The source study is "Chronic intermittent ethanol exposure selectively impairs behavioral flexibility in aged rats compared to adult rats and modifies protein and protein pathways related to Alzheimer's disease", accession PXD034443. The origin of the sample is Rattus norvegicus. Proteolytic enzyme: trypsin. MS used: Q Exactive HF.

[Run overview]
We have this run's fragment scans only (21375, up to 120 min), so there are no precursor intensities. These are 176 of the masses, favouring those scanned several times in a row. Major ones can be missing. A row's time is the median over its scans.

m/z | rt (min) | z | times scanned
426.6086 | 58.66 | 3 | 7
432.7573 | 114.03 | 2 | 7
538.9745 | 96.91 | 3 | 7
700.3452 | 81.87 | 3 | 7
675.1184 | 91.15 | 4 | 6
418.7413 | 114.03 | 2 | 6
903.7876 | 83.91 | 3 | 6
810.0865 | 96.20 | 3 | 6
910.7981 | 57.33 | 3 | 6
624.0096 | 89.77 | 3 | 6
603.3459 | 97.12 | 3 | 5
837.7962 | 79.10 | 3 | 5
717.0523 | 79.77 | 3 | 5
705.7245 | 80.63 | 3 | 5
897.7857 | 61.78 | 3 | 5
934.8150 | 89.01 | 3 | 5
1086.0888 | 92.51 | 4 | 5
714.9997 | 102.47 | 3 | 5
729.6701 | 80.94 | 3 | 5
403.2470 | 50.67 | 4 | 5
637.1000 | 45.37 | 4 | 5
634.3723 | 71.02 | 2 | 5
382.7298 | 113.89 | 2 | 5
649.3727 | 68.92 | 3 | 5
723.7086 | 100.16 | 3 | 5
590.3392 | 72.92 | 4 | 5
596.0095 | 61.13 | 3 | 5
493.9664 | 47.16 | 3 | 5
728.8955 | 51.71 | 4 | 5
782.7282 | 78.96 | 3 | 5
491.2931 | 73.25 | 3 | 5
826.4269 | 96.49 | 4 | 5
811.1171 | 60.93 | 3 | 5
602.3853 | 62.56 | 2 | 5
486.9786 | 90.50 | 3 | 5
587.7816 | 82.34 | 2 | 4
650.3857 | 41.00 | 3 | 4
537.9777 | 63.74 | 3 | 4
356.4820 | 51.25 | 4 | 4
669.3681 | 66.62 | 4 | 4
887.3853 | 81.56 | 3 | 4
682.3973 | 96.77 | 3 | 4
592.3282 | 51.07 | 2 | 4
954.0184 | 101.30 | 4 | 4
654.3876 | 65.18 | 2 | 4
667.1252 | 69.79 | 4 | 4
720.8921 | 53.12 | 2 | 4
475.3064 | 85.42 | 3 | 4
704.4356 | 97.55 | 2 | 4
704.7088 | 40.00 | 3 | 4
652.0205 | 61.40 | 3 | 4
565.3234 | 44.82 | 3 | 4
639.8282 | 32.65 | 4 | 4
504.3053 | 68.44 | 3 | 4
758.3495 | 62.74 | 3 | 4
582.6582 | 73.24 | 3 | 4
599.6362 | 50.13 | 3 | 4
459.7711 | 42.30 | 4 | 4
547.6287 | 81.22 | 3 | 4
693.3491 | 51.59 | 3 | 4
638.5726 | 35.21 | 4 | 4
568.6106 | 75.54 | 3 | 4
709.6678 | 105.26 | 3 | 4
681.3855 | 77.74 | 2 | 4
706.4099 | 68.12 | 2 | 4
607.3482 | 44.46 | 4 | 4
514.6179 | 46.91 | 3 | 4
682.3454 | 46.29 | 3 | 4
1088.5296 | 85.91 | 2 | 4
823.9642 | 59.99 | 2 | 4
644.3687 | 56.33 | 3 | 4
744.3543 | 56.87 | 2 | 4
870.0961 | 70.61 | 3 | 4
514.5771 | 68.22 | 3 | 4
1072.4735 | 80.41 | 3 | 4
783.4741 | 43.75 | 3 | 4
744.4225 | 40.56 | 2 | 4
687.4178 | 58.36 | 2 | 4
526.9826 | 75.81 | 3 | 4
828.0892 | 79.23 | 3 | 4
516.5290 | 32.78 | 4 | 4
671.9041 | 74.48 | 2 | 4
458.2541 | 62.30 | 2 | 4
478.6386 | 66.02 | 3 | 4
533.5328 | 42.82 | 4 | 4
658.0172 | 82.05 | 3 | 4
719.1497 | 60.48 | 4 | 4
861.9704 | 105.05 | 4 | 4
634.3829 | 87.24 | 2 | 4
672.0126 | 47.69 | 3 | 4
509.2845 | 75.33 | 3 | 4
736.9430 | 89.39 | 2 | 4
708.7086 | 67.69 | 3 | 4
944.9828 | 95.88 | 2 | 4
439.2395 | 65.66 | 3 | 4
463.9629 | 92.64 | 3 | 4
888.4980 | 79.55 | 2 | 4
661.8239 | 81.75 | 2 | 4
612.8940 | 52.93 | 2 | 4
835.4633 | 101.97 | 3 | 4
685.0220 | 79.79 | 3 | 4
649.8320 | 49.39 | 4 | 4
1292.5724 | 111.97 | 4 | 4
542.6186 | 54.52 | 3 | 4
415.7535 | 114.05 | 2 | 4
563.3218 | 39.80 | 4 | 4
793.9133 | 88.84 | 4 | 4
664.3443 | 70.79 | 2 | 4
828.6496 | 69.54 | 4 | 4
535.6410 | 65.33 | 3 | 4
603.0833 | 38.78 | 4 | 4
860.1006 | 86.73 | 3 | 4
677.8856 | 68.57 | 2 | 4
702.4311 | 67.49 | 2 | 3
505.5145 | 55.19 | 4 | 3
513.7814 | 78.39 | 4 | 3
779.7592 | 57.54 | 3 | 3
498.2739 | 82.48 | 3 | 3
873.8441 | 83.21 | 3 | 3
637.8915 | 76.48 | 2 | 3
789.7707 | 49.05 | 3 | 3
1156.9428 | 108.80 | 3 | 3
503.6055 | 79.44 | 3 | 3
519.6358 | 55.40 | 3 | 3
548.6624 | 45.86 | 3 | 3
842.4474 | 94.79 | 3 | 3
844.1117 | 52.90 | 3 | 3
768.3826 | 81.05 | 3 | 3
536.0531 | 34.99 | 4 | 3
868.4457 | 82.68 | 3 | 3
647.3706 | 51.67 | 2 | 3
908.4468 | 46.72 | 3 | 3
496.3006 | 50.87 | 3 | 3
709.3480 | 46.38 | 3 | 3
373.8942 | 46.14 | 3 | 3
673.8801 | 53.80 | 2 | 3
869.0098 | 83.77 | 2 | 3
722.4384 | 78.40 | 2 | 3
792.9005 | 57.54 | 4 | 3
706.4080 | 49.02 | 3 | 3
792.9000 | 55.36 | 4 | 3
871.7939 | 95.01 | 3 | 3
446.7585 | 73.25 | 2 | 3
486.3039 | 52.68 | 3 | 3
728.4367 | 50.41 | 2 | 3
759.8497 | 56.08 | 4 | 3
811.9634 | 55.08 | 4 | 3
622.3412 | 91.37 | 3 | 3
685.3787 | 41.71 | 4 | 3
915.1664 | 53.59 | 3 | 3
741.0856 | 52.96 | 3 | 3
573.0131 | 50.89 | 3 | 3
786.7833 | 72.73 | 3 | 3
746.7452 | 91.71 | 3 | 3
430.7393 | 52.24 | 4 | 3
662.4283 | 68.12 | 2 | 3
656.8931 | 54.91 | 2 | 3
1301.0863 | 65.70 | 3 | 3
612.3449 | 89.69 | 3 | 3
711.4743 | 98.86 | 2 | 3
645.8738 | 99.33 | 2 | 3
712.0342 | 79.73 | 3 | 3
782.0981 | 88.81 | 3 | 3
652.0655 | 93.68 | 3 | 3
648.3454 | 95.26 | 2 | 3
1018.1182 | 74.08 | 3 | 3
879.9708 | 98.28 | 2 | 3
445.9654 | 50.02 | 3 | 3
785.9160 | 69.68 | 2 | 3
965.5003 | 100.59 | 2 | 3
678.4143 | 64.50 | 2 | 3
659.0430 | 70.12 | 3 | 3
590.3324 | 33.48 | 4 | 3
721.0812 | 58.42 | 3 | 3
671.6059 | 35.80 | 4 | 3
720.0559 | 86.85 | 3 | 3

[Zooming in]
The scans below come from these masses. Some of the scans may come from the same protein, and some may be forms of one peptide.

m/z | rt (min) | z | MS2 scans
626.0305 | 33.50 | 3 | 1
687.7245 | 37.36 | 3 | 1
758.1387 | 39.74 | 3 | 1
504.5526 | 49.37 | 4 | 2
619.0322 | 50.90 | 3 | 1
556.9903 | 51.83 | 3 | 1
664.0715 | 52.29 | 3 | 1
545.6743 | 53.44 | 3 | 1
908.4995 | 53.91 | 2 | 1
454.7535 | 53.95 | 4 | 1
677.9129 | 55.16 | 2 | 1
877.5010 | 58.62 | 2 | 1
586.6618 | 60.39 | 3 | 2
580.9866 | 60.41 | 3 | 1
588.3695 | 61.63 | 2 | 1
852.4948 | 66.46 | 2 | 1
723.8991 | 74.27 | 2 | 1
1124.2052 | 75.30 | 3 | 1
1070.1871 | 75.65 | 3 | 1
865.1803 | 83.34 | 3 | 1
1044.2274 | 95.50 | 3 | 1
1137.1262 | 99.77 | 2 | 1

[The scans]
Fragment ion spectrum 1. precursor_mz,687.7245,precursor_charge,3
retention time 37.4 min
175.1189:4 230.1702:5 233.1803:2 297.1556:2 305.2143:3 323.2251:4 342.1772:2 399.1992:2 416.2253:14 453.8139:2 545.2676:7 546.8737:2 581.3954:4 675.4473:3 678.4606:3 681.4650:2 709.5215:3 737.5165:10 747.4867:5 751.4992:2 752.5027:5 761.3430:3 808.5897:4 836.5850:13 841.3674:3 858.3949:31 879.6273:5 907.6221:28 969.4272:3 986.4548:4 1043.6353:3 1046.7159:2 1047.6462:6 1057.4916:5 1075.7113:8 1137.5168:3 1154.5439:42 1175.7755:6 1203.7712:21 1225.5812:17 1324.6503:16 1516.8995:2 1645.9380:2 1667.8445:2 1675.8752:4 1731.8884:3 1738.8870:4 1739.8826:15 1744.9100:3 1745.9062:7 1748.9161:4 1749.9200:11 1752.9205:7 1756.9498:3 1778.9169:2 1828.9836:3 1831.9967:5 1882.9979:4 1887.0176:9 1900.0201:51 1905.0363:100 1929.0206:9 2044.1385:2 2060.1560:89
Peak annotations: y1 (175.1189) | y4 (416.2253) | y5 (545.2676) | y7 (761.3430) | y8 (858.3949) | y9 (986.4548) | y10 (1057.4916) | y11 (1154.5439) | y12 (1225.5812) | y13 (1324.6503) | b1 (737.5165) | b2 (836.5850) | b3 (907.6221) | b5 (1075.7113) | b6 (1203.7712) | b9 (1516.8995) | b10 (1645.9380) | y3-NH3 (342.1772) | y4-NH3 (399.1992) | y8-NH3 (841.3674) | y9-NH3 (969.4272) | y11-NH3 (1137.5168) | a1 (709.5215) | a2 (808.5897) | a3 (879.6273) | a6 (1175.7755) | int(PAQ) (297.1556) | intact tag (305.2143)
Peptide: (tmtpro)-K(tmtpro)VAPAQPSEEGPSR
Est. probability: 99%
Other candidates: none
From: Eukaryotic translation initiation factor 4B (Eif4b, Q5RKG9)

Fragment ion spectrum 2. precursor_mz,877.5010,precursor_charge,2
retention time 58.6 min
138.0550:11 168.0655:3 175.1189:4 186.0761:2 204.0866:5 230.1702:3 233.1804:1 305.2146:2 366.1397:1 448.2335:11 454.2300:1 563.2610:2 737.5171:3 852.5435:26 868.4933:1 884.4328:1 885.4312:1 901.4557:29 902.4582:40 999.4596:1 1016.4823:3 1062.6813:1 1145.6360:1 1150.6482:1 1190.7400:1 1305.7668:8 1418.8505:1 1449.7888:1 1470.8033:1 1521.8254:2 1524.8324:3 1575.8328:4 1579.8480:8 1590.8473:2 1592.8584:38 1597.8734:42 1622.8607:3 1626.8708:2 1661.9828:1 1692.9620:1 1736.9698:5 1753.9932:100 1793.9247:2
Peak annotations: y1 (175.1189) | y3 (448.2335) | y4 (563.2610) | y7 (901.4557) | y8 (1016.4823) | b1 (737.5171) | b2 (852.5435) | b4 (1062.6813) | b5 (1190.7400) | b6 (1305.7668) | b7 (1418.8505) | y7-NH3 (884.4328) | y8-NH3 (999.4596) | prec-NH3++ (868.4933) | int(DPLQ) (454.2300) | intact tag (305.2146) | y7-NH3 isotope (885.4312) | y7 isotope (902.4582)
Peptide: (tmtpro)-K(tmtpro)DPLQDIC(cam)R with an M+1 precursor
Est. probability: 99%
Other candidates: none
From: RCG40012, isoform CRA_a (Pgm2l1, A6I6M0)

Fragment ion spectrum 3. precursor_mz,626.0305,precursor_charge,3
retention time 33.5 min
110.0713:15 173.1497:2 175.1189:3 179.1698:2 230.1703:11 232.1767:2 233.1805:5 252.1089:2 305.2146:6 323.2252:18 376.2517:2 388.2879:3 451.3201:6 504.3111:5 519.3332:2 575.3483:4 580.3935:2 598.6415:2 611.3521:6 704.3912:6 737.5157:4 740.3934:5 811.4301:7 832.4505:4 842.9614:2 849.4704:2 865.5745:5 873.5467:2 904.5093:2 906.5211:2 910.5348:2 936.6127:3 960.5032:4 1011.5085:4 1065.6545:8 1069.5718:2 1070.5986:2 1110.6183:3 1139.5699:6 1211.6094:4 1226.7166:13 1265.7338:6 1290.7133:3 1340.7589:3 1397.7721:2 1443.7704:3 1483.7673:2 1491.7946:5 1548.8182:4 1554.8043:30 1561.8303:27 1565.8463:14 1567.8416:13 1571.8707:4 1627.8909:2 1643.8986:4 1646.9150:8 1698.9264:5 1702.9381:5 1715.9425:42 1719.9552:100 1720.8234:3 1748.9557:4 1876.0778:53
Peak annotations: y1 (451.3201) | y2 (611.3521) | y3 (740.3934) | y4 (811.4301) | y6 (1011.5085) | y7 (1139.5699) | b1 (737.5157) | b2 (865.5745) | b3 (936.6127) | b4 (1065.6545) | b6 (1265.7338) | prec (1876.0778) | intact tag (305.2146)
Peptide: (tmtpro)-K(tmtpro)QAEAEC(cam)K(tmtpro)
Est. probability: 90%
Other candidates: none
From: Ecotropic viral integration site 5-like (Evi5l, A0A0G2K1A4)

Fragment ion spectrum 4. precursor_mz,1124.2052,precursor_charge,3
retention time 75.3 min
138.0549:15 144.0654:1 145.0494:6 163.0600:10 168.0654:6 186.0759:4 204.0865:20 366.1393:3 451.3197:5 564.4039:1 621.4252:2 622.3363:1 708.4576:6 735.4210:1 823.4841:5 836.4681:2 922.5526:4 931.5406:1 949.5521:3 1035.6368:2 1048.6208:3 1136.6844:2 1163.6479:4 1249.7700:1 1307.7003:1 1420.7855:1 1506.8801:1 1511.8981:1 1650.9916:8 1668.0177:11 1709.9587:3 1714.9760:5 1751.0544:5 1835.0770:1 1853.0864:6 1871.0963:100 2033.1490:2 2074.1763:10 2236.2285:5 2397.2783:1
Peak annotations: y1 (451.3197) | y2 (564.4039) | y3 (621.4252) | y4 (708.4576) | y5 (823.4841) | y6 (922.5526) | y7 (1035.6368) | y8 (1136.6844) | y9 (1249.7700) | oxonium HexNAc fragment (138.0549) | oxonium HexNAc fragment (144.0654) | oxonium HexNAc-2H2O (168.0654) | oxonium HexNAc-H2O (186.0759) | oxonium HexNAc (204.0865) | oxonium HexHexNAc (366.1393) | Y0 (1668.0177) | Y1 (1871.0963) | Y2 (2074.1763) | Y3 (2236.2285)
Peptide: (tmtpro)-N(HexNAc2Hex8)LTIVDSGLK(tmtpro)
Est. probability: 90%
Other candidates: none
From: BDNF/NT-3 growth factors receptor (Ntrk2, Q63604)

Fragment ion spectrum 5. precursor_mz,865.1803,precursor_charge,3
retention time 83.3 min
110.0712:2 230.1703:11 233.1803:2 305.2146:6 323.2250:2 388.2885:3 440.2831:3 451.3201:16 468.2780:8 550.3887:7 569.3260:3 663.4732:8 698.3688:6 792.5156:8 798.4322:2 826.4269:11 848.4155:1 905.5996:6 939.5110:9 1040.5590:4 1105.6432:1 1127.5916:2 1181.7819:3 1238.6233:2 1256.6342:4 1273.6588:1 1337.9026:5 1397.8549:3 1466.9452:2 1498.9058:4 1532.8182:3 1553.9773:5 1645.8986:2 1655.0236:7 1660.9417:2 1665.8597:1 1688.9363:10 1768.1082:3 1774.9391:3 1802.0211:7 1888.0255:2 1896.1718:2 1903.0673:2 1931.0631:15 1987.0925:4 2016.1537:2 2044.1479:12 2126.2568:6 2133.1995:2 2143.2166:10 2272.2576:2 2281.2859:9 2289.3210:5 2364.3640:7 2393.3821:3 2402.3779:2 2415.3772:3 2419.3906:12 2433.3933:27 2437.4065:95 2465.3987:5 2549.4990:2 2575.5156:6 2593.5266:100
Peak annotations: y1 (451.3201) | y2 (550.3887) | y3 (663.4732) | y4 (792.5156) | y5 (905.5996) | y6 (1337.9026) | y7 (1466.9452) | y8 (1553.9773) | y9 (1655.0236) | y10 (1768.1082) | y11 (1896.1718) | y13 (2126.2568) | b1 (468.2780) | b2 (569.3260) | b3 (698.3688) | b4 (826.4269) | b5 (939.5110) | b6 (1040.5590) | b7 (1127.5916) | b8 (1256.6342) | b9 (1688.9363) | b10 (1802.0211) | b11 (1931.0631) | b12 (2044.1479) | b13 (2143.2166) | b8-H2O (1238.6233) | a1 (440.2831) | a4 (798.4322) | a9 (1660.9417) | a11 (1903.0673) | a12 (2016.1537) | prec (2593.5266) | intact tag (305.2146)
Peptide: (tmtpro)-YTEQITSEK(tmtpro)LELVK(tmtpro)
Est. probability: 99%
Other candidates: none
From: NADH dehydrogenase [ubiquinone] 1 alpha subcomplex subunit 5 (Ndufa5, Q63362)

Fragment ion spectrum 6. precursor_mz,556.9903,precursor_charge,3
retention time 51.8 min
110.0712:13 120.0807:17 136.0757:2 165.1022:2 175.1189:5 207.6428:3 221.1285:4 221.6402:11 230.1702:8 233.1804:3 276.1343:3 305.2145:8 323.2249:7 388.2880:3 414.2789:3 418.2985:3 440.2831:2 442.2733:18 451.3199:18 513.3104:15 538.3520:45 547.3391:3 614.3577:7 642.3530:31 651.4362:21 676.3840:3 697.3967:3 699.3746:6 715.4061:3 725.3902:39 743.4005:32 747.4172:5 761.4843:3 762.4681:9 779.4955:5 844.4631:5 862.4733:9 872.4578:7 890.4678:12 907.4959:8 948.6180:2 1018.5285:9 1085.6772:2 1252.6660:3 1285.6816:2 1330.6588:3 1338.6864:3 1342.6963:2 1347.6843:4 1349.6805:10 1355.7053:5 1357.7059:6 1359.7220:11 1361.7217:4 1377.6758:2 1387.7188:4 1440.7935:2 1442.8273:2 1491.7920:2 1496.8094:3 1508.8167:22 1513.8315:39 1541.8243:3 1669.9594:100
Peak annotations: y1 (451.3199) | y2 (538.3520) | y3 (651.4362) | y4 (779.4955) | b1 (442.2733) | b1++ (221.6402) | b2 (513.3104) | b3 (642.3530) | b4 (743.4005) | b5 (890.4678) | b6 (1018.5285) | y4-H2O (761.4843) | y4-NH3 (762.4681) | b4-H2O (725.3902) | b5-H2O (872.4578) | a1 (414.2789) | a4 (715.4061) | a5 (862.4733) | int(FQ) (276.1343) | immonium H (110.0712) | immonium F (120.0807) | intact tag (305.2145)
Peptide: (tmtpro)-HAETFQISK(tmtpro)
Est. probability: 99%
Other candidates: none
From: Maestro heat-like repeat family member 1 (Mroh1, A0A0G2JV05)

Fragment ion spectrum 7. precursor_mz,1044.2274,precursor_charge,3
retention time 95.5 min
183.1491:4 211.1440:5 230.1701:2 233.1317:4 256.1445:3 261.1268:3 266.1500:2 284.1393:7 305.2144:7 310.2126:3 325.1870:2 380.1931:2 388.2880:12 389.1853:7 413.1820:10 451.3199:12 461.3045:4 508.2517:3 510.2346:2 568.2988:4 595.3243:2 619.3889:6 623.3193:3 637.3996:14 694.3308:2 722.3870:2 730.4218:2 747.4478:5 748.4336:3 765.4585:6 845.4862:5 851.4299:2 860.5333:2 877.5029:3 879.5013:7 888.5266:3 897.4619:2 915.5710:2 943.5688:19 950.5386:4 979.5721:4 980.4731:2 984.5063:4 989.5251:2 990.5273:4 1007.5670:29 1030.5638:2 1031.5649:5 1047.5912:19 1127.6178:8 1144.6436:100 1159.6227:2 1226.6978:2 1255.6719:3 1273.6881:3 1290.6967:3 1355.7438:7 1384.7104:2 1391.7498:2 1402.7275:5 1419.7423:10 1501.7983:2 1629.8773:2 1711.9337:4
Peak annotations: y1 (451.3199) | y2 (637.3996) | y3 (765.4585) | y4 (879.5013) | y5 (950.5386) | y6 (1047.5912) | y7 (1144.6436) | y8 (1273.6881) | y9 (1402.7275) | y10 (1501.7983) | y12 (1711.9337) | b2 (261.1268) | b3 (389.1853) | b5 (1007.5670) | b7 (1290.6967) | b8 (1419.7423) | b10 (1629.8773) | y2-H2O (619.3889) | y3-H2O (747.4478) | y3-NH3 (748.4336) | y6-NH3 (1030.5638) | y7-NH3 (1127.6178) | y8-H2O (1255.6719) | y9-H2O (1384.7104) | b3-CH4SO (325.1870) | b5-CH4SO (943.5688) | b7-CH4SO (1226.6978) | b8-CH4SO (1355.7438) | a2 (233.1317) | a5 (979.5721) | a8 (1391.7498) | int(PL-CO) (183.1491) | int(PL) (211.1440) | int(PW-CO) (256.1445) | int(PPA) (266.1500) | int(PW) (284.1393) | int(PLV) (310.2126) | int(PPAN) (380.1931) | int(PWE) (413.1820) | int(PPANQ) (508.2517) | int(PWEP) (510.2346) | int(PLVEE) (568.2988) | int(PWEPL) (623.3193) | int(PPANQW) (694.3308) | int(PWEPLV) (722.3870) | int(K(tmtpro)PWE) (845.4862) | int(LQWK(tmtpro)) (860.5333) | intact tag (305.2144)
Peptide: M(ox)LQWK(tmtpro)PWEPLVEEPPANQWK(tmtpro)
Est. probability: 99%
Other candidates: none
From: NADH dehydrogenase [ubiquinone] 1 alpha subcomplex subunit 5 (Ndufa5, Q63362)

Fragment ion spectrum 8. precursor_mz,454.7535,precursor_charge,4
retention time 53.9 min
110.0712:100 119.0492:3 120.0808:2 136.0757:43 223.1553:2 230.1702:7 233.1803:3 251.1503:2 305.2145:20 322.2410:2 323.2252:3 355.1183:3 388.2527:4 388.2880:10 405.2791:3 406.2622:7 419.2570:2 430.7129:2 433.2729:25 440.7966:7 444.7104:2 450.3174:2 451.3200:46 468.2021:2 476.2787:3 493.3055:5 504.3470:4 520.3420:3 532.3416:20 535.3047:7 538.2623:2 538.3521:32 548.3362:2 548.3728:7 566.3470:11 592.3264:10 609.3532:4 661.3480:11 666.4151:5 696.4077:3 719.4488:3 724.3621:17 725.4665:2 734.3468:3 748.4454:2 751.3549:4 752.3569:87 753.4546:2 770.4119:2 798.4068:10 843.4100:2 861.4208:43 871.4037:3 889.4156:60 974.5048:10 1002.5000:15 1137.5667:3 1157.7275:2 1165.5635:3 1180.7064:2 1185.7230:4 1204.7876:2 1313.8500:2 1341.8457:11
Peak annotations: y1 (451.3200) | y2 (538.3521) | b1 (406.2622) | b2 (535.3047) | b3 (592.3264) | b4 (752.3569) | b5 (889.4156) | b6 (1002.5000) | b7 (1165.5635) | y2-H2O (520.3420) | b4-H2O (734.3468) | b5-H2O (871.4037) | a4 (724.3621) | a5 (861.4208) | a6 (974.5048) | a7 (1137.5667) | int(HL-CO) (223.1553) | int(HL) (251.1503) | int(GC(cam)H) (355.1183) | int(GC(cam)HL) (468.2021) | immonium H (110.0712) | immonium Y (136.0757) | intact tag (305.2145)
Peptide: (tmtpro)-TEGC(cam)HLYLSK(tmtpro)
Est. probability: 99%
Other candidates: none
From: Adenylyl cyclase-associated protein 2 (Cap2, P52481)

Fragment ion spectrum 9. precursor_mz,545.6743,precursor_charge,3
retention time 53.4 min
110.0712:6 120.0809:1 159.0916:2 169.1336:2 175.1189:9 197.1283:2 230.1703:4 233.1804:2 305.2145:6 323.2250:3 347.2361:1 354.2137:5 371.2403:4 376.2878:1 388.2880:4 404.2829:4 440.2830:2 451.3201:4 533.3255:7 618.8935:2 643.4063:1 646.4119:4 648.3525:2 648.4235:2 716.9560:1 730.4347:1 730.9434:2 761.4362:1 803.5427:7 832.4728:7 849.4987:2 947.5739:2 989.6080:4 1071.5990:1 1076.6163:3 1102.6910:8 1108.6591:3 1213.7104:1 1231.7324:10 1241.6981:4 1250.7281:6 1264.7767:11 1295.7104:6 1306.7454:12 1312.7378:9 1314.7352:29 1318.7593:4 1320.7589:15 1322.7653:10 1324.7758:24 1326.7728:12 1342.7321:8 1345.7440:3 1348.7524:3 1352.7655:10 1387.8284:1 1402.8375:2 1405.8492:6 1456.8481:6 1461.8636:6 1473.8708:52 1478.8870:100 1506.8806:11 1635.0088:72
Peak annotations: y1 (175.1189) | y3 (371.2403) | y4 (803.5427) | y6 (989.6080) | y7 (1102.6910) | y8 (1231.7324) | b1 (404.2829) | b2 (533.3255) | b3 (646.4119) | b5 (832.4728) | b6 (1264.7767) | y3-NH3 (354.2137) | a1 (376.2878) | prec (1635.0088) | intact tag (305.2145)
Peptide: (tmtpro)-VELGEK(tmtpro)PVR
Est. probability: 99%
Other candidates: none
From: Extended synaptotagmin-1 (Esyt1, Q9Z1X1)

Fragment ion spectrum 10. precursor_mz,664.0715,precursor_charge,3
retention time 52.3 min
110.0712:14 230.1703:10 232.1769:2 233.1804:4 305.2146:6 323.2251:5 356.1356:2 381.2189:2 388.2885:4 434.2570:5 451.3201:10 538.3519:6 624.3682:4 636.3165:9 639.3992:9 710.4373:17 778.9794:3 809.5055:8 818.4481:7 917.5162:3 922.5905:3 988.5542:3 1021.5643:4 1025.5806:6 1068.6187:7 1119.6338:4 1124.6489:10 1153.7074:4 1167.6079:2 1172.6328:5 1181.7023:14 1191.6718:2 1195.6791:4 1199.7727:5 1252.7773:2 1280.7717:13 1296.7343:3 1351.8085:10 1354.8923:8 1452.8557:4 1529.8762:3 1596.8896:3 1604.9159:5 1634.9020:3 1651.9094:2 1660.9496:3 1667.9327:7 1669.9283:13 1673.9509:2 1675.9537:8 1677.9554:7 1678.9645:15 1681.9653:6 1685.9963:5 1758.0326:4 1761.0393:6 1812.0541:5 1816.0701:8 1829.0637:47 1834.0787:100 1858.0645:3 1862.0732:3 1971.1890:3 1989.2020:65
Peak annotations: y1 (451.3201) | y2 (538.3519) | y3 (639.3992) | y4 (710.4373) | y5 (809.5055) | y6 (922.5905) | y7 (1354.8923) | y9++ (778.9794) | b1 (434.2570) | b3 (636.3165) | b4 (1068.6187) | b5 (1181.7023) | b6 (1280.7717) | b7 (1351.8085) | b8 (1452.8557) | a5 (1153.7074) | a6 (1252.7773) | intact tag (305.2146)
Peptide: (tmtpro)-ESDK(tmtpro)LVATSK(tmtpro)
Est. probability: 99%
Other candidates: none
From: Sorting nexin 9 (Snx9, A0A8I6A3C7)

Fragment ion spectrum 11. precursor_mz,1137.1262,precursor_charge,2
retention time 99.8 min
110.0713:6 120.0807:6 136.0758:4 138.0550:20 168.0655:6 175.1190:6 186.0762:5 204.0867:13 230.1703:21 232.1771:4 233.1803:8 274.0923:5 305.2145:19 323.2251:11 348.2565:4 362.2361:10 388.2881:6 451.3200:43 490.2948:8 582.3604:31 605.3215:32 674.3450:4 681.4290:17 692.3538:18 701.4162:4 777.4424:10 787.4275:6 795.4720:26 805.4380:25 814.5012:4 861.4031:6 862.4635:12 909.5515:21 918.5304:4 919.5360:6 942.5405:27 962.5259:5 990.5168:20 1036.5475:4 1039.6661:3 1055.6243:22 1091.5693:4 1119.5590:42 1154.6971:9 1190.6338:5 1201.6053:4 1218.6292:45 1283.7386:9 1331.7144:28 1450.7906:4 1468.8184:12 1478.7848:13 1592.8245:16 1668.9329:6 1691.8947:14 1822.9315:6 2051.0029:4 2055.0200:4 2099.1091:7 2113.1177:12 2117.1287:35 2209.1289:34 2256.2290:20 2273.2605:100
Peak annotations: y1 (451.3200) | y2 (582.3604) | y3 (681.4290) | y4 (795.4720) | y5 (942.5405) | y6 (1055.6243) | y7 (1154.6971) | y8 (1283.7386) | y10 (1468.8184) | y12 (1668.9329) | b1 (362.2361) | b2 (490.2948) | b3 (605.3215) | b4 (692.3538) | b5 (805.4380) | b6 (862.4635) | b7 (990.5168) | b8 (1119.5590) | b9 (1218.6292) | b10 (1331.7144) | b11 (1478.7848) | b12 (1592.8245) | b13 (1691.8947) | b14 (1822.9315) | b4-H2O (674.3450) | b5-H2O (787.4275) | b9-NH3 (1201.6053) | a5 (777.4424) | a7 (962.5259) | a8 (1091.5693) | a9 (1190.6338) | a11 (1450.7906) | prec (2273.2605) | immonium F (120.0807) | intact tag (305.2145)
Peptide: (tmtpro)-GQDSLGQEVLFNVMK(tmtpro)
Est. probability: 99%
Other candidates: none
From: Ecotropic viral integration site 5-like (Evi5l, A0A0G2K1A4)

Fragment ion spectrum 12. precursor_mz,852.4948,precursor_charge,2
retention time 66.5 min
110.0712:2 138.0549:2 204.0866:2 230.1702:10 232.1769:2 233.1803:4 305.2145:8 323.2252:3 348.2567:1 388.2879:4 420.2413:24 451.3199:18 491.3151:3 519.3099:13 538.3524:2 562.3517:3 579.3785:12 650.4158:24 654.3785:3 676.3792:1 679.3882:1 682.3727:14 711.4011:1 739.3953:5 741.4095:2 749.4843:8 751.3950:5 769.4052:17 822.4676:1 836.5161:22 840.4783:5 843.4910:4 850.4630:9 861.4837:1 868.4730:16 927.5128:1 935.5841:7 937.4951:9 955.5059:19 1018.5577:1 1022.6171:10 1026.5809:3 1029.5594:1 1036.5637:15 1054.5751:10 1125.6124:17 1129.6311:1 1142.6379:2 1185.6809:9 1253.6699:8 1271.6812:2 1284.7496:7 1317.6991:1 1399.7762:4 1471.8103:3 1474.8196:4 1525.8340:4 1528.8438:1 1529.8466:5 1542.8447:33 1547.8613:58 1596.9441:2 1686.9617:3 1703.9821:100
Peak annotations: y1 (451.3199) | y2 (579.3785) | y3 (650.4158) | y4 (749.4843) | y5 (836.5161) | y6 (935.5841) | y7 (1022.6171) | y8 (1185.6809) | y9 (1284.7496) | b1 (420.2413) | b2 (519.3099) | b3 (682.3727) | b4 (769.4052) | b5 (868.4730) | b6 (955.5059) | b7 (1054.5751) | b8 (1125.6124) | b9 (1253.6699) | y2-NH3 (562.3517) | b4-H2O (751.3950) | b5-H2O (850.4630) | b6-H2O (937.4951) | b7-H2O (1036.5637) | a2 (491.3151) | a3 (654.3785) | a4 (741.4095) | a5 (840.4783) | a6 (927.5128) | a7 (1026.5809) | prec-H2O++ (843.4910) | prec (1703.9821) | intact tag (305.2145)
Peptide: (tmtpro)-DVYSVSVAQK(tmtpro)
Est. probability: 99%
Other candidates: none
From: Protein DPCD (Dpcd, Q6AYM4)

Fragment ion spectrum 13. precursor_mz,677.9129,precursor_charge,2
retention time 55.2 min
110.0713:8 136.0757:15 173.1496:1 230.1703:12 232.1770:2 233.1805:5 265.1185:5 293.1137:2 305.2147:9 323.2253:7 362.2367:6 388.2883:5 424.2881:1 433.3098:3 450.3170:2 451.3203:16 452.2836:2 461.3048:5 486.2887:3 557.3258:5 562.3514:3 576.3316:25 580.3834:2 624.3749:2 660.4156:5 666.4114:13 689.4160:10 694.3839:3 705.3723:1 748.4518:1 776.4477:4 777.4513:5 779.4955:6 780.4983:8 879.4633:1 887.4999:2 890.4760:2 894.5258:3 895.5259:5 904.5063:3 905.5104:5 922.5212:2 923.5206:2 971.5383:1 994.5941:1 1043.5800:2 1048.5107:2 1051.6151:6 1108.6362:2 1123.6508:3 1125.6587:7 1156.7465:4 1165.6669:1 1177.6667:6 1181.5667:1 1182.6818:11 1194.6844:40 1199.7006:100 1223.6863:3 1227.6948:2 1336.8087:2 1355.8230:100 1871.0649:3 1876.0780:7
Peak annotations: y1 (451.3203) | y3 (666.4114) | y4 (779.4955) | y5 (894.5258) | b1 (362.2367) | b2 (461.3048) | b3 (576.3316) | b4 (689.4160) | b5 (776.4477) | b6 (904.5063) | y2-NH3 (562.3514) | a2 (433.3098) | a5 (748.4518) | intact tag (305.2147)
Peptide: (tmtpro)-GVDLSQK(tmtpro)
Est. probability: 99%
Other candidates: none
From: Ras-related protein Rab-24 (Rab24, A6KAU5)

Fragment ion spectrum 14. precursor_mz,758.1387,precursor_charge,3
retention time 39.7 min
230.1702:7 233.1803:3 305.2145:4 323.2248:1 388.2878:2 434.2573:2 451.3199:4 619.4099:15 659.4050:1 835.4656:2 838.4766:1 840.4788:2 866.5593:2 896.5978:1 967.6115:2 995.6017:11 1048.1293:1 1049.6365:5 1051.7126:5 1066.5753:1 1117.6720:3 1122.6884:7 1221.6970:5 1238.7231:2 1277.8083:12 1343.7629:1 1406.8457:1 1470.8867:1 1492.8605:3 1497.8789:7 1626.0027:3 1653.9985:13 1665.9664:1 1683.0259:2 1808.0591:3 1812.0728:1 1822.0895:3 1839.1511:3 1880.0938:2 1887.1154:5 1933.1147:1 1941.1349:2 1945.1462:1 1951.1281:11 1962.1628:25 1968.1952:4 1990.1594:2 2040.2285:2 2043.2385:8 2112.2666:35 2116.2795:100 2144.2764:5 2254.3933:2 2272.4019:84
Peak annotations: y1 (451.3199) | y3 (619.4099) | y4 (1051.7126) | y6 (1277.8083) | y7 (1406.8457) | y8 (1839.1511) | b1 (434.2573) | b2 (866.5593) | b3 (995.6017) | b5 (1221.6970) | b6 (1653.9985) | b8 (1822.0895) | a3 (967.6115) | a6 (1626.0027) | prec (2272.4019) | intact tag (305.2145)
Peptide: (tmtpro)-EK(tmtpro)EPEK(tmtpro)PAK(tmtpro)
Est. probability: 99%
Other candidates: none
From: Small ArfGAP 1 (Smap1, A0ABK0L9X6)

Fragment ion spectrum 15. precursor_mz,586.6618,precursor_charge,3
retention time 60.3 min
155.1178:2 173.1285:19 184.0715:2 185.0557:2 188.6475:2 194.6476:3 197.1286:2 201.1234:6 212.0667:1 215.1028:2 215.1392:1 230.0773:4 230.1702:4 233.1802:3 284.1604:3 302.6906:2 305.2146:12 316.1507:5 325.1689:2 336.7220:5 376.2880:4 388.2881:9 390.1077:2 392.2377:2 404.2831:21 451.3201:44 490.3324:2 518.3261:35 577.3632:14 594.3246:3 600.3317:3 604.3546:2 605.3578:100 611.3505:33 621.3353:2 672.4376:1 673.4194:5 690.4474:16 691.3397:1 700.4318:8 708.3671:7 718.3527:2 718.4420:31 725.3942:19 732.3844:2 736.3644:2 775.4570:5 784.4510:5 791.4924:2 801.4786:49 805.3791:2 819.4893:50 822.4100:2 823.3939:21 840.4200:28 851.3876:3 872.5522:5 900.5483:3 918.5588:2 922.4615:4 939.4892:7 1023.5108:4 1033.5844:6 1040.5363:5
Peak annotations: y1 (451.3201) | y2 (611.3505) | y3 (725.3942) | y4 (840.4200) | y5 (939.4892) | y6 (1040.5363) | b1 (404.2831) | b2 (518.3261) | b3 (605.3578) | b4 (718.4420) | b5 (819.4893) | b6 (918.5588) | b7 (1033.5844) | y2-NH3 (594.3246) | y3-NH3 (708.3671) | y4-H2O (822.4100) | y4-NH3 (823.3939) | y5-NH3 (922.4615) | y6-NH3 (1023.5108) | b4-H2O (700.4318) | b5-H2O (801.4786) | b6-H2O (900.5483) | a1 (376.2880) | a2 (490.3324) | a3 (577.3632) | a4 (690.4474) | a5 (791.4924) | int(SI-CO) (173.1285) | int(IT-H2O) (197.1286) | int(SI) (201.1234) | int(VD) (215.1028) | int(IT) (215.1392) | int(DN) (230.0773) | int(TVD) (316.1507) | int(DNC(cam)) (390.1077) | intact tag (305.2146)
Peptide: (tmtpro)-VNSITVDNC(cam)K(tmtpro)
Est. probability: 99%
Other candidates: none
From: Adenylyl cyclase-associated protein 2 (Cap2, P52481)

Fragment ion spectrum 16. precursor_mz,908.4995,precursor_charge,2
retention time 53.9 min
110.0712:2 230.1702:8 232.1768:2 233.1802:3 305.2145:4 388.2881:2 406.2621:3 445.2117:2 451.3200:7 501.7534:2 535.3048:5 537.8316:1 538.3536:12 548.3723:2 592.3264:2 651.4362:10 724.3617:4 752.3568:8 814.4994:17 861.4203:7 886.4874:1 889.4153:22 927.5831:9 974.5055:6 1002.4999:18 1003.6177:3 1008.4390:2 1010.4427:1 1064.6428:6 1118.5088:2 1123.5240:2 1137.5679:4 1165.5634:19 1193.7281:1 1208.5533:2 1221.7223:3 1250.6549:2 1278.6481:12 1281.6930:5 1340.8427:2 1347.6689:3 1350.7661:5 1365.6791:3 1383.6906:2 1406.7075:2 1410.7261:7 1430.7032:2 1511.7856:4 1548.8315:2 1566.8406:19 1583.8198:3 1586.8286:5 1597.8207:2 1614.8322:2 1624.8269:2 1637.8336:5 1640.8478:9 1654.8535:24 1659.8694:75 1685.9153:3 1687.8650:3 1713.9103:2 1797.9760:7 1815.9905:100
The same neutral mass as scan 8, in a different charge state and at about the same time. Recurring here: that scan's b2, b3, b4, b5, b6, b7, y1 and y2.
Peak annotations: y1 (451.3200) | y2 (538.3536) | y3 (651.4362) | y4 (814.4994) | y5 (927.5831) | y6 (1064.6428) | y8 (1281.6930) | y9 (1410.7261) | b1 (406.2621) | b2 (535.3048) | b3 (592.3264) | b4 (752.3568) | b5 (889.4153) | b5++ (445.2117) | b6 (1002.4999) | b6++ (501.7534) | b7 (1165.5634) | b8 (1278.6481) | b9 (1365.6791) | b9-H2O (1347.6689) | a4 (724.3617) | a5 (861.4203) | a6 (974.5055) | a7 (1137.5679) | a8 (1250.6549) | prec (1815.9905) | immonium H (110.0712) | intact tag (305.2145)
Peptide: (tmtpro)-TEGC(cam)HLYLSK(tmtpro)
Est. probability: 99%
Other candidates: none
From: Adenylyl cyclase-associated protein 2 (Cap2, P52481)

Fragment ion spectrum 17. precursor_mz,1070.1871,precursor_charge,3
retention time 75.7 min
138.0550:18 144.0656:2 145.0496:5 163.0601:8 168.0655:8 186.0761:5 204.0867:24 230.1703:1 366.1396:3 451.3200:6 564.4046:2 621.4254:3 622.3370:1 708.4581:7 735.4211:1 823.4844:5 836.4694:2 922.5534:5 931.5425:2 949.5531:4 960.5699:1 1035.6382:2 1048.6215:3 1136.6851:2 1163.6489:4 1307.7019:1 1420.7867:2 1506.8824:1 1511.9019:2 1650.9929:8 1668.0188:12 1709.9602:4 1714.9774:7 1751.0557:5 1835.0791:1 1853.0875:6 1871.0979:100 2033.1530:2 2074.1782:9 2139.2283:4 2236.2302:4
Peak annotations: y1 (451.3200) | y2 (564.4046) | y3 (621.4254) | y4 (708.4581) | y5 (823.4844) | y6 (922.5534) | y7 (1035.6382) | y8 (1136.6851) | b6 (960.5699) | oxonium HexNAc fragment (138.0550) | oxonium HexNAc fragment (144.0656) | oxonium HexNAc-2H2O (168.0655) | oxonium HexNAc-H2O (186.0761) | oxonium HexNAc (204.0867) | oxonium HexHexNAc (366.1396) | Y0 (1668.0188) | Y1 (1871.0979) | Y2 (2074.1782) | Y3 (2236.2302)
Peptide: (tmtpro)-N(HexNAc2Hex7)LTIVDSGLK(tmtpro)
Est. probability: 90%
Other candidates: none
From: BDNF/NT-3 growth factors receptor (Ntrk2, Q63604)

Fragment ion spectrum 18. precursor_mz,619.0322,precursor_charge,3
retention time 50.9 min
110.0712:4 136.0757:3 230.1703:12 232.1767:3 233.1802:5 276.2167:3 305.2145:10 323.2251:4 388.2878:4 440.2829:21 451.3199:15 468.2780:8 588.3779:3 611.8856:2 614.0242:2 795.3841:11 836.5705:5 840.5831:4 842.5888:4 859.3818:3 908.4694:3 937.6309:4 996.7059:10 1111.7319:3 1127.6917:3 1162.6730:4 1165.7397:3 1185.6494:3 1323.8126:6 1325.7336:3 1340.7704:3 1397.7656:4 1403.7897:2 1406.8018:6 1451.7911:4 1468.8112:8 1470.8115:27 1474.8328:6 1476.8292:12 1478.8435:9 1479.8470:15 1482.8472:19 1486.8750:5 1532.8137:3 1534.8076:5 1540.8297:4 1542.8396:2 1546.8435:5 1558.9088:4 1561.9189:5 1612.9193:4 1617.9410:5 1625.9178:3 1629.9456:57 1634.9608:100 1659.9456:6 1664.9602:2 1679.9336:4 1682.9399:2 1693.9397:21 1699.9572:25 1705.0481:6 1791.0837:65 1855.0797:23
Peak annotations: y1 (451.3199) | y3 (996.7059) | y4 (1111.7319) | b1 (468.2780) | b4 (859.3818) | y5-H2O++ (611.8856) | y6-CH4SO (1323.8126) | b4-CH4SO (795.3841) | b5-CH4SO (908.4694) | b6-CH4SO (1340.7704) | a1 (440.2829) | prec (1855.0797) | immonium Y (136.0757) | intact tag (305.2145)
Peptide: (tmtpro)-YM(ox)EDLK(tmtpro)K(tmtpro)
Est. probability: 90%
Other candidates: none
From: RCG40012, isoform CRA_a (Pgm2l1, A6I6M0)

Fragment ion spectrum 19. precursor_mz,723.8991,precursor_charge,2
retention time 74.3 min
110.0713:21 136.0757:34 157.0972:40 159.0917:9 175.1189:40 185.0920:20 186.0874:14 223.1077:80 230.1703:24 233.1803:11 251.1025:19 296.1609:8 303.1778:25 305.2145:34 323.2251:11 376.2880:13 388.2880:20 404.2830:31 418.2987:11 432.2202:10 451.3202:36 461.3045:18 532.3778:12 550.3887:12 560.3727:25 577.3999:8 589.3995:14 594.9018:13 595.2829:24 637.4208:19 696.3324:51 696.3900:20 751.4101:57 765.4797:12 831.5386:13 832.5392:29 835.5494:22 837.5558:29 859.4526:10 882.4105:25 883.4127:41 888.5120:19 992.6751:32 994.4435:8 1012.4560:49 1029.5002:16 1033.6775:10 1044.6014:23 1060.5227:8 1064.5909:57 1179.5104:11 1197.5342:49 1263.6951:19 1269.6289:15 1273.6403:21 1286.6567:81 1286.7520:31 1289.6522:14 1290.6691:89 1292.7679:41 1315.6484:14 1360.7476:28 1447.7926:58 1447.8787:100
Peak annotations: y1 (175.1189) | y6 (751.4101) | y8 (1029.5002) | b1 (418.2987) | b3 (696.3900) | b4 (859.4526) | b6 (1060.5227) | immonium Y (136.0757) | intact tag (305.2145)
Peptide: (tmtpro)-IYDYNSVIR
Est. probability: 90%
Other candidates: none
From: Sorting nexin 9 (Snx9, A0A8I6A3C7)

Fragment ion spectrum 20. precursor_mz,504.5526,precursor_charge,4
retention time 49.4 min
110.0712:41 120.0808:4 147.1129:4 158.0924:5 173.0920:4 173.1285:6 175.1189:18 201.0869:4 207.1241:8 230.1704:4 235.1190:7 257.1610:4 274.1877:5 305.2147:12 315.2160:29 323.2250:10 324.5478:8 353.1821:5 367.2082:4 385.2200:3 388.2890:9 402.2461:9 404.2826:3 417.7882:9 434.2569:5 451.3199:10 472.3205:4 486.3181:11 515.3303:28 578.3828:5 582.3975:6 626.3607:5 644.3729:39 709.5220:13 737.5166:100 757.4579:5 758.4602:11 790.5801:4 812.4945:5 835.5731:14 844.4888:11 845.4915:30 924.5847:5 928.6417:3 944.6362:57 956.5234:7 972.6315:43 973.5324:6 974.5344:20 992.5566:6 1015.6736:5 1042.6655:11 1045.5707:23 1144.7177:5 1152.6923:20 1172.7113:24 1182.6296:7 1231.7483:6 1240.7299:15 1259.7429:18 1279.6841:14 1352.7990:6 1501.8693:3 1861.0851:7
Peak annotations: y1 (175.1189) | y2 (274.1877) | y3 (402.2461) | y4 (515.3303) | y5 (644.3729) | y6 (757.4579) | y7 (844.4888) | y8 (973.5324) | b1 (737.5166) | b2++ (417.7882) | b3++ (486.3181) | b3+++ (324.5478) | b4 (1042.6655) | y1-NH3 (158.0924) | y2-NH3 (257.1610) | y3-NH3 (385.2200) | y5-H2O (626.3607) | b6-H2O (1240.7299) | a1 (709.5220) | int(AE-CO) (173.0920) | int(AE) (201.0869) | int(PH-CO) (207.1241) | int(PH) (235.1190) | immonium H (110.0712) | intact tag (305.2147)
Peptide: (tmtpro)-K(tmtpro)PHAESLELQVR
Est. probability: 99%
Other candidates: none
From: Extended synaptotagmin-1 (Esyt1, Q9Z1X1)

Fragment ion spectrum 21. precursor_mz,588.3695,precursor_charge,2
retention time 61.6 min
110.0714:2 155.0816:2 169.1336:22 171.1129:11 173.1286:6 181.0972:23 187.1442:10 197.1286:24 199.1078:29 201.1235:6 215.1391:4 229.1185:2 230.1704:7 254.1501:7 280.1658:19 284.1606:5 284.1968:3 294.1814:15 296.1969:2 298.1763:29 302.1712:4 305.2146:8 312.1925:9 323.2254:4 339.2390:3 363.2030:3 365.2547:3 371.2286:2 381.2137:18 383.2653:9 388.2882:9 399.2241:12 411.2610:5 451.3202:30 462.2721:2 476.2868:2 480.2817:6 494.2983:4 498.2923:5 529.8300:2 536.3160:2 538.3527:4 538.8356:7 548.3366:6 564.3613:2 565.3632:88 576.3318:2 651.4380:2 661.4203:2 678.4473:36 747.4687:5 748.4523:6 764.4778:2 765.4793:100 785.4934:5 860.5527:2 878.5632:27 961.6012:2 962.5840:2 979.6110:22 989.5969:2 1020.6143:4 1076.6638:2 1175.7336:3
Peak annotations: y1 (451.3202) | y2 (565.3632) | y3 (678.4473) | y4 (765.4793) | y5 (878.5632) | y6 (979.6110) | y7 (1076.6638) | y7++ (538.8356) | b2 (197.1286) | b3 (298.1763) | b4 (411.2610) | b5 (498.2923) | y2-NH3 (548.3366) | y3-NH3 (661.4203) | y4-H2O (747.4687) | y4-NH3 (748.4523) | y5-H2O (860.5527) | y6-H2O (961.6012) | y6-NH3 (962.5840) | y7-H2O++ (529.8300) | b3-H2O (280.1658) | b5-H2O (480.2817) | a2 (169.1336) | a4 (383.2653) | prec (1175.7336) | int(PT-CO) (171.1129) | int(IS-CO) (173.1286) | int(PT-H2O) (181.0972) | int(TI-CO) (187.1442) | int(PT) (199.1078) | int(IS) (201.1235) | int(TI) (215.1391) | int(TIS-H2O) (284.1606) | int(PTI-H2O) (294.1814) | int(TIS) (302.1712) | int(PTI) (312.1925) | int(PTIS) (399.2241) | intact tag (305.2146)
Peptide: VPTISINK(tmtpro)
Est. probability: 99%
Other candidates: none
From: Adenylyl cyclase-associated protein 2 (Cap2, P52481) (or a close relative)

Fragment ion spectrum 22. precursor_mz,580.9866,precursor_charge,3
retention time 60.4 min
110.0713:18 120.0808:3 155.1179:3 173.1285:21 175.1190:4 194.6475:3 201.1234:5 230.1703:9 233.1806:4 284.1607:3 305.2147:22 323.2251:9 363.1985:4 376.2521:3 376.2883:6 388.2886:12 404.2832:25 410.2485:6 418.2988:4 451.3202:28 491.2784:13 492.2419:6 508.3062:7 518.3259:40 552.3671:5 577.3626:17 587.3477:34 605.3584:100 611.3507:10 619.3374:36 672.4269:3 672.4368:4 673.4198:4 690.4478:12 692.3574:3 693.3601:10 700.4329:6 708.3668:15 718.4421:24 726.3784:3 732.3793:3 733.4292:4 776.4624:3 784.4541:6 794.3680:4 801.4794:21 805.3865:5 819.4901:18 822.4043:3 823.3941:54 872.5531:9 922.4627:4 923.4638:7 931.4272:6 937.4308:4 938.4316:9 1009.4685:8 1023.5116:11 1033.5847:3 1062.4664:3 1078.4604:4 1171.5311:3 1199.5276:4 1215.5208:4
Compared with scan 15, this peptide measures about 17.03 Da lighter. Shared peaks include scan 15's b1, b2, b3, b4, b5, b7, y1 and y2. Moved by the same mass: that scan's y3 to 708.3668, y4 to 823.3941, y5 to 922.4627, y6 to 1023.5116.
Peak annotations: y1 (451.3202) | y2 (611.3507) | y3 (708.3668) | y4 (823.3941) | y5 (922.4627) | y6 (1023.5116) | b1 (404.2832) | b2 (518.3259) | b3 (605.3584) | b4 (718.4421) | b5 (819.4901) | b7 (1033.5847) | y4-H2O (805.3865) | b3-H2O (587.3477) | b4-H2O (700.4329) | b5-H2O (801.4794) | a1 (376.2883) | a3 (577.3626) | a4 (690.4478) | int(SI-CO) (173.1285) | int(SI) (201.1234) | intact tag (305.2147)
Peptide: (tmtpro)-VNSITVDN(-nh3)C(cam)K(tmtpro)
Est. probability: 75%
Other candidates: none
From: Adenylyl cyclase-associated protein 2 (Cap2, P52481), if the peptide is right

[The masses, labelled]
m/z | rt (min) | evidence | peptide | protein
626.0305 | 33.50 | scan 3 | (tmtpro)-K(tmtpro)QAEAEC(cam)K(tmtpro) | Evi5l
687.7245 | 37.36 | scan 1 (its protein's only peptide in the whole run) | (tmtpro)-K(tmtpro)VAPAQPSEEGPSR | Eif4b (rests on one peptide)
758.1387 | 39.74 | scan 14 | (tmtpro)-EK(tmtpro)EPEK(tmtpro)PAK(tmtpro) | Smap1
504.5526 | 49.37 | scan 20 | (tmtpro)-K(tmtpro)PHAESLELQVR | Esyt1
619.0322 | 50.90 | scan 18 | (tmtpro)-YM(ox)EDLK(tmtpro)K(tmtpro) | Pgm2l1
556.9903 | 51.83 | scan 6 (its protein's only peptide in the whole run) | (tmtpro)-HAETFQISK(tmtpro) | Mroh1 (rests on one peptide)
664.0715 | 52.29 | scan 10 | (tmtpro)-ESDK(tmtpro)LVATSK(tmtpro) | Snx9
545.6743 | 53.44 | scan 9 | (tmtpro)-VELGEK(tmtpro)PVR | Esyt1
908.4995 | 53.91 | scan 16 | (tmtpro)-TEGC(cam)HLYLSK(tmtpro) | Cap2
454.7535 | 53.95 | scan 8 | (tmtpro)-TEGC(cam)HLYLSK(tmtpro) | Cap2
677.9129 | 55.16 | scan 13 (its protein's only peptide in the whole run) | (tmtpro)-GVDLSQK(tmtpro) | Rab24 (rests on one peptide)
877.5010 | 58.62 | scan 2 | (tmtpro)-K(tmtpro)DPLQDIC(cam)R with an M+1 precursor | Pgm2l1
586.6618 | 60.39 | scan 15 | (tmtpro)-VNSITVDNC(cam)K(tmtpro) | Cap2
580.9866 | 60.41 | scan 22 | (tmtpro)-VNSITVDN(-nh3)C(cam)K(tmtpro) (uncertain) | Cap2, if the peptide is right
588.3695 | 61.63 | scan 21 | VPTISINK(tmtpro) | Cap2 (or a close relative)
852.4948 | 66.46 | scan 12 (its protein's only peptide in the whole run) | (tmtpro)-DVYSVSVAQK(tmtpro) | Dpcd (rests on one peptide)
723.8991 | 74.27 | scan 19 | (tmtpro)-IYDYNSVIR | Snx9
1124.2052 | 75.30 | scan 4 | (tmtpro)-N(HexNAc2Hex8)LTIVDSGLK(tmtpro) | Ntrk2
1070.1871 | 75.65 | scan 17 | (tmtpro)-N(HexNAc2Hex7)LTIVDSGLK(tmtpro) | Ntrk2
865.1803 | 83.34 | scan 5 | (tmtpro)-YTEQITSEK(tmtpro)LELVK(tmtpro) | Ndufa5
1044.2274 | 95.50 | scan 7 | M(ox)LQWK(tmtpro)PWEPLVEEPPANQWK(tmtpro) | Ndufa5
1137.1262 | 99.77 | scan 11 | (tmtpro)-GQDSLGQEVLFNVMK(tmtpro) | Evi5l

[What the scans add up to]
- Scans 2 and 18: 2 peptides of RCG40012, isoform CRA_a (Pgm2l1, A6I6M0). These scans cover residues 229-237 and 239-245 of its 621 residues.
- Scans 3 and 11: 2 peptides of Ecotropic viral integration site 5-like (Evi5l, A0A0G2K1A4). These scans cover residues 175-189 and 647-654 of its 815 residues.
- Scans 5 and 7: 2 peptides of NADH dehydrogenase [ubiquinone] 1 alpha subcomplex subunit 5 (Ndufa5, Q63362). These scans cover residues 47-60 and 94-113 of its 116 residues.
- Scans 8, 15, 16 and 21: 3 peptides of Adenylyl cyclase-associated protein 2 (Cap2, P52481). These scans cover residues 370-379 and 408-425 of its 477 residues. 1 of the peptides could also come from a close relative. Scan 22 may belong here too.
- Scans 9 and 20: 2 peptides of Extended synaptotagmin-1 (Esyt1, Q9Z1X1). These scans cover residues 176-184 and 844-855 of its 1088 residues.
- Scans 10 and 19: 2 peptides of Sorting nexin 9 (Snx9, A0A8I6A3C7). These scans cover residues 583-592 and 624-632 of its 659 residues.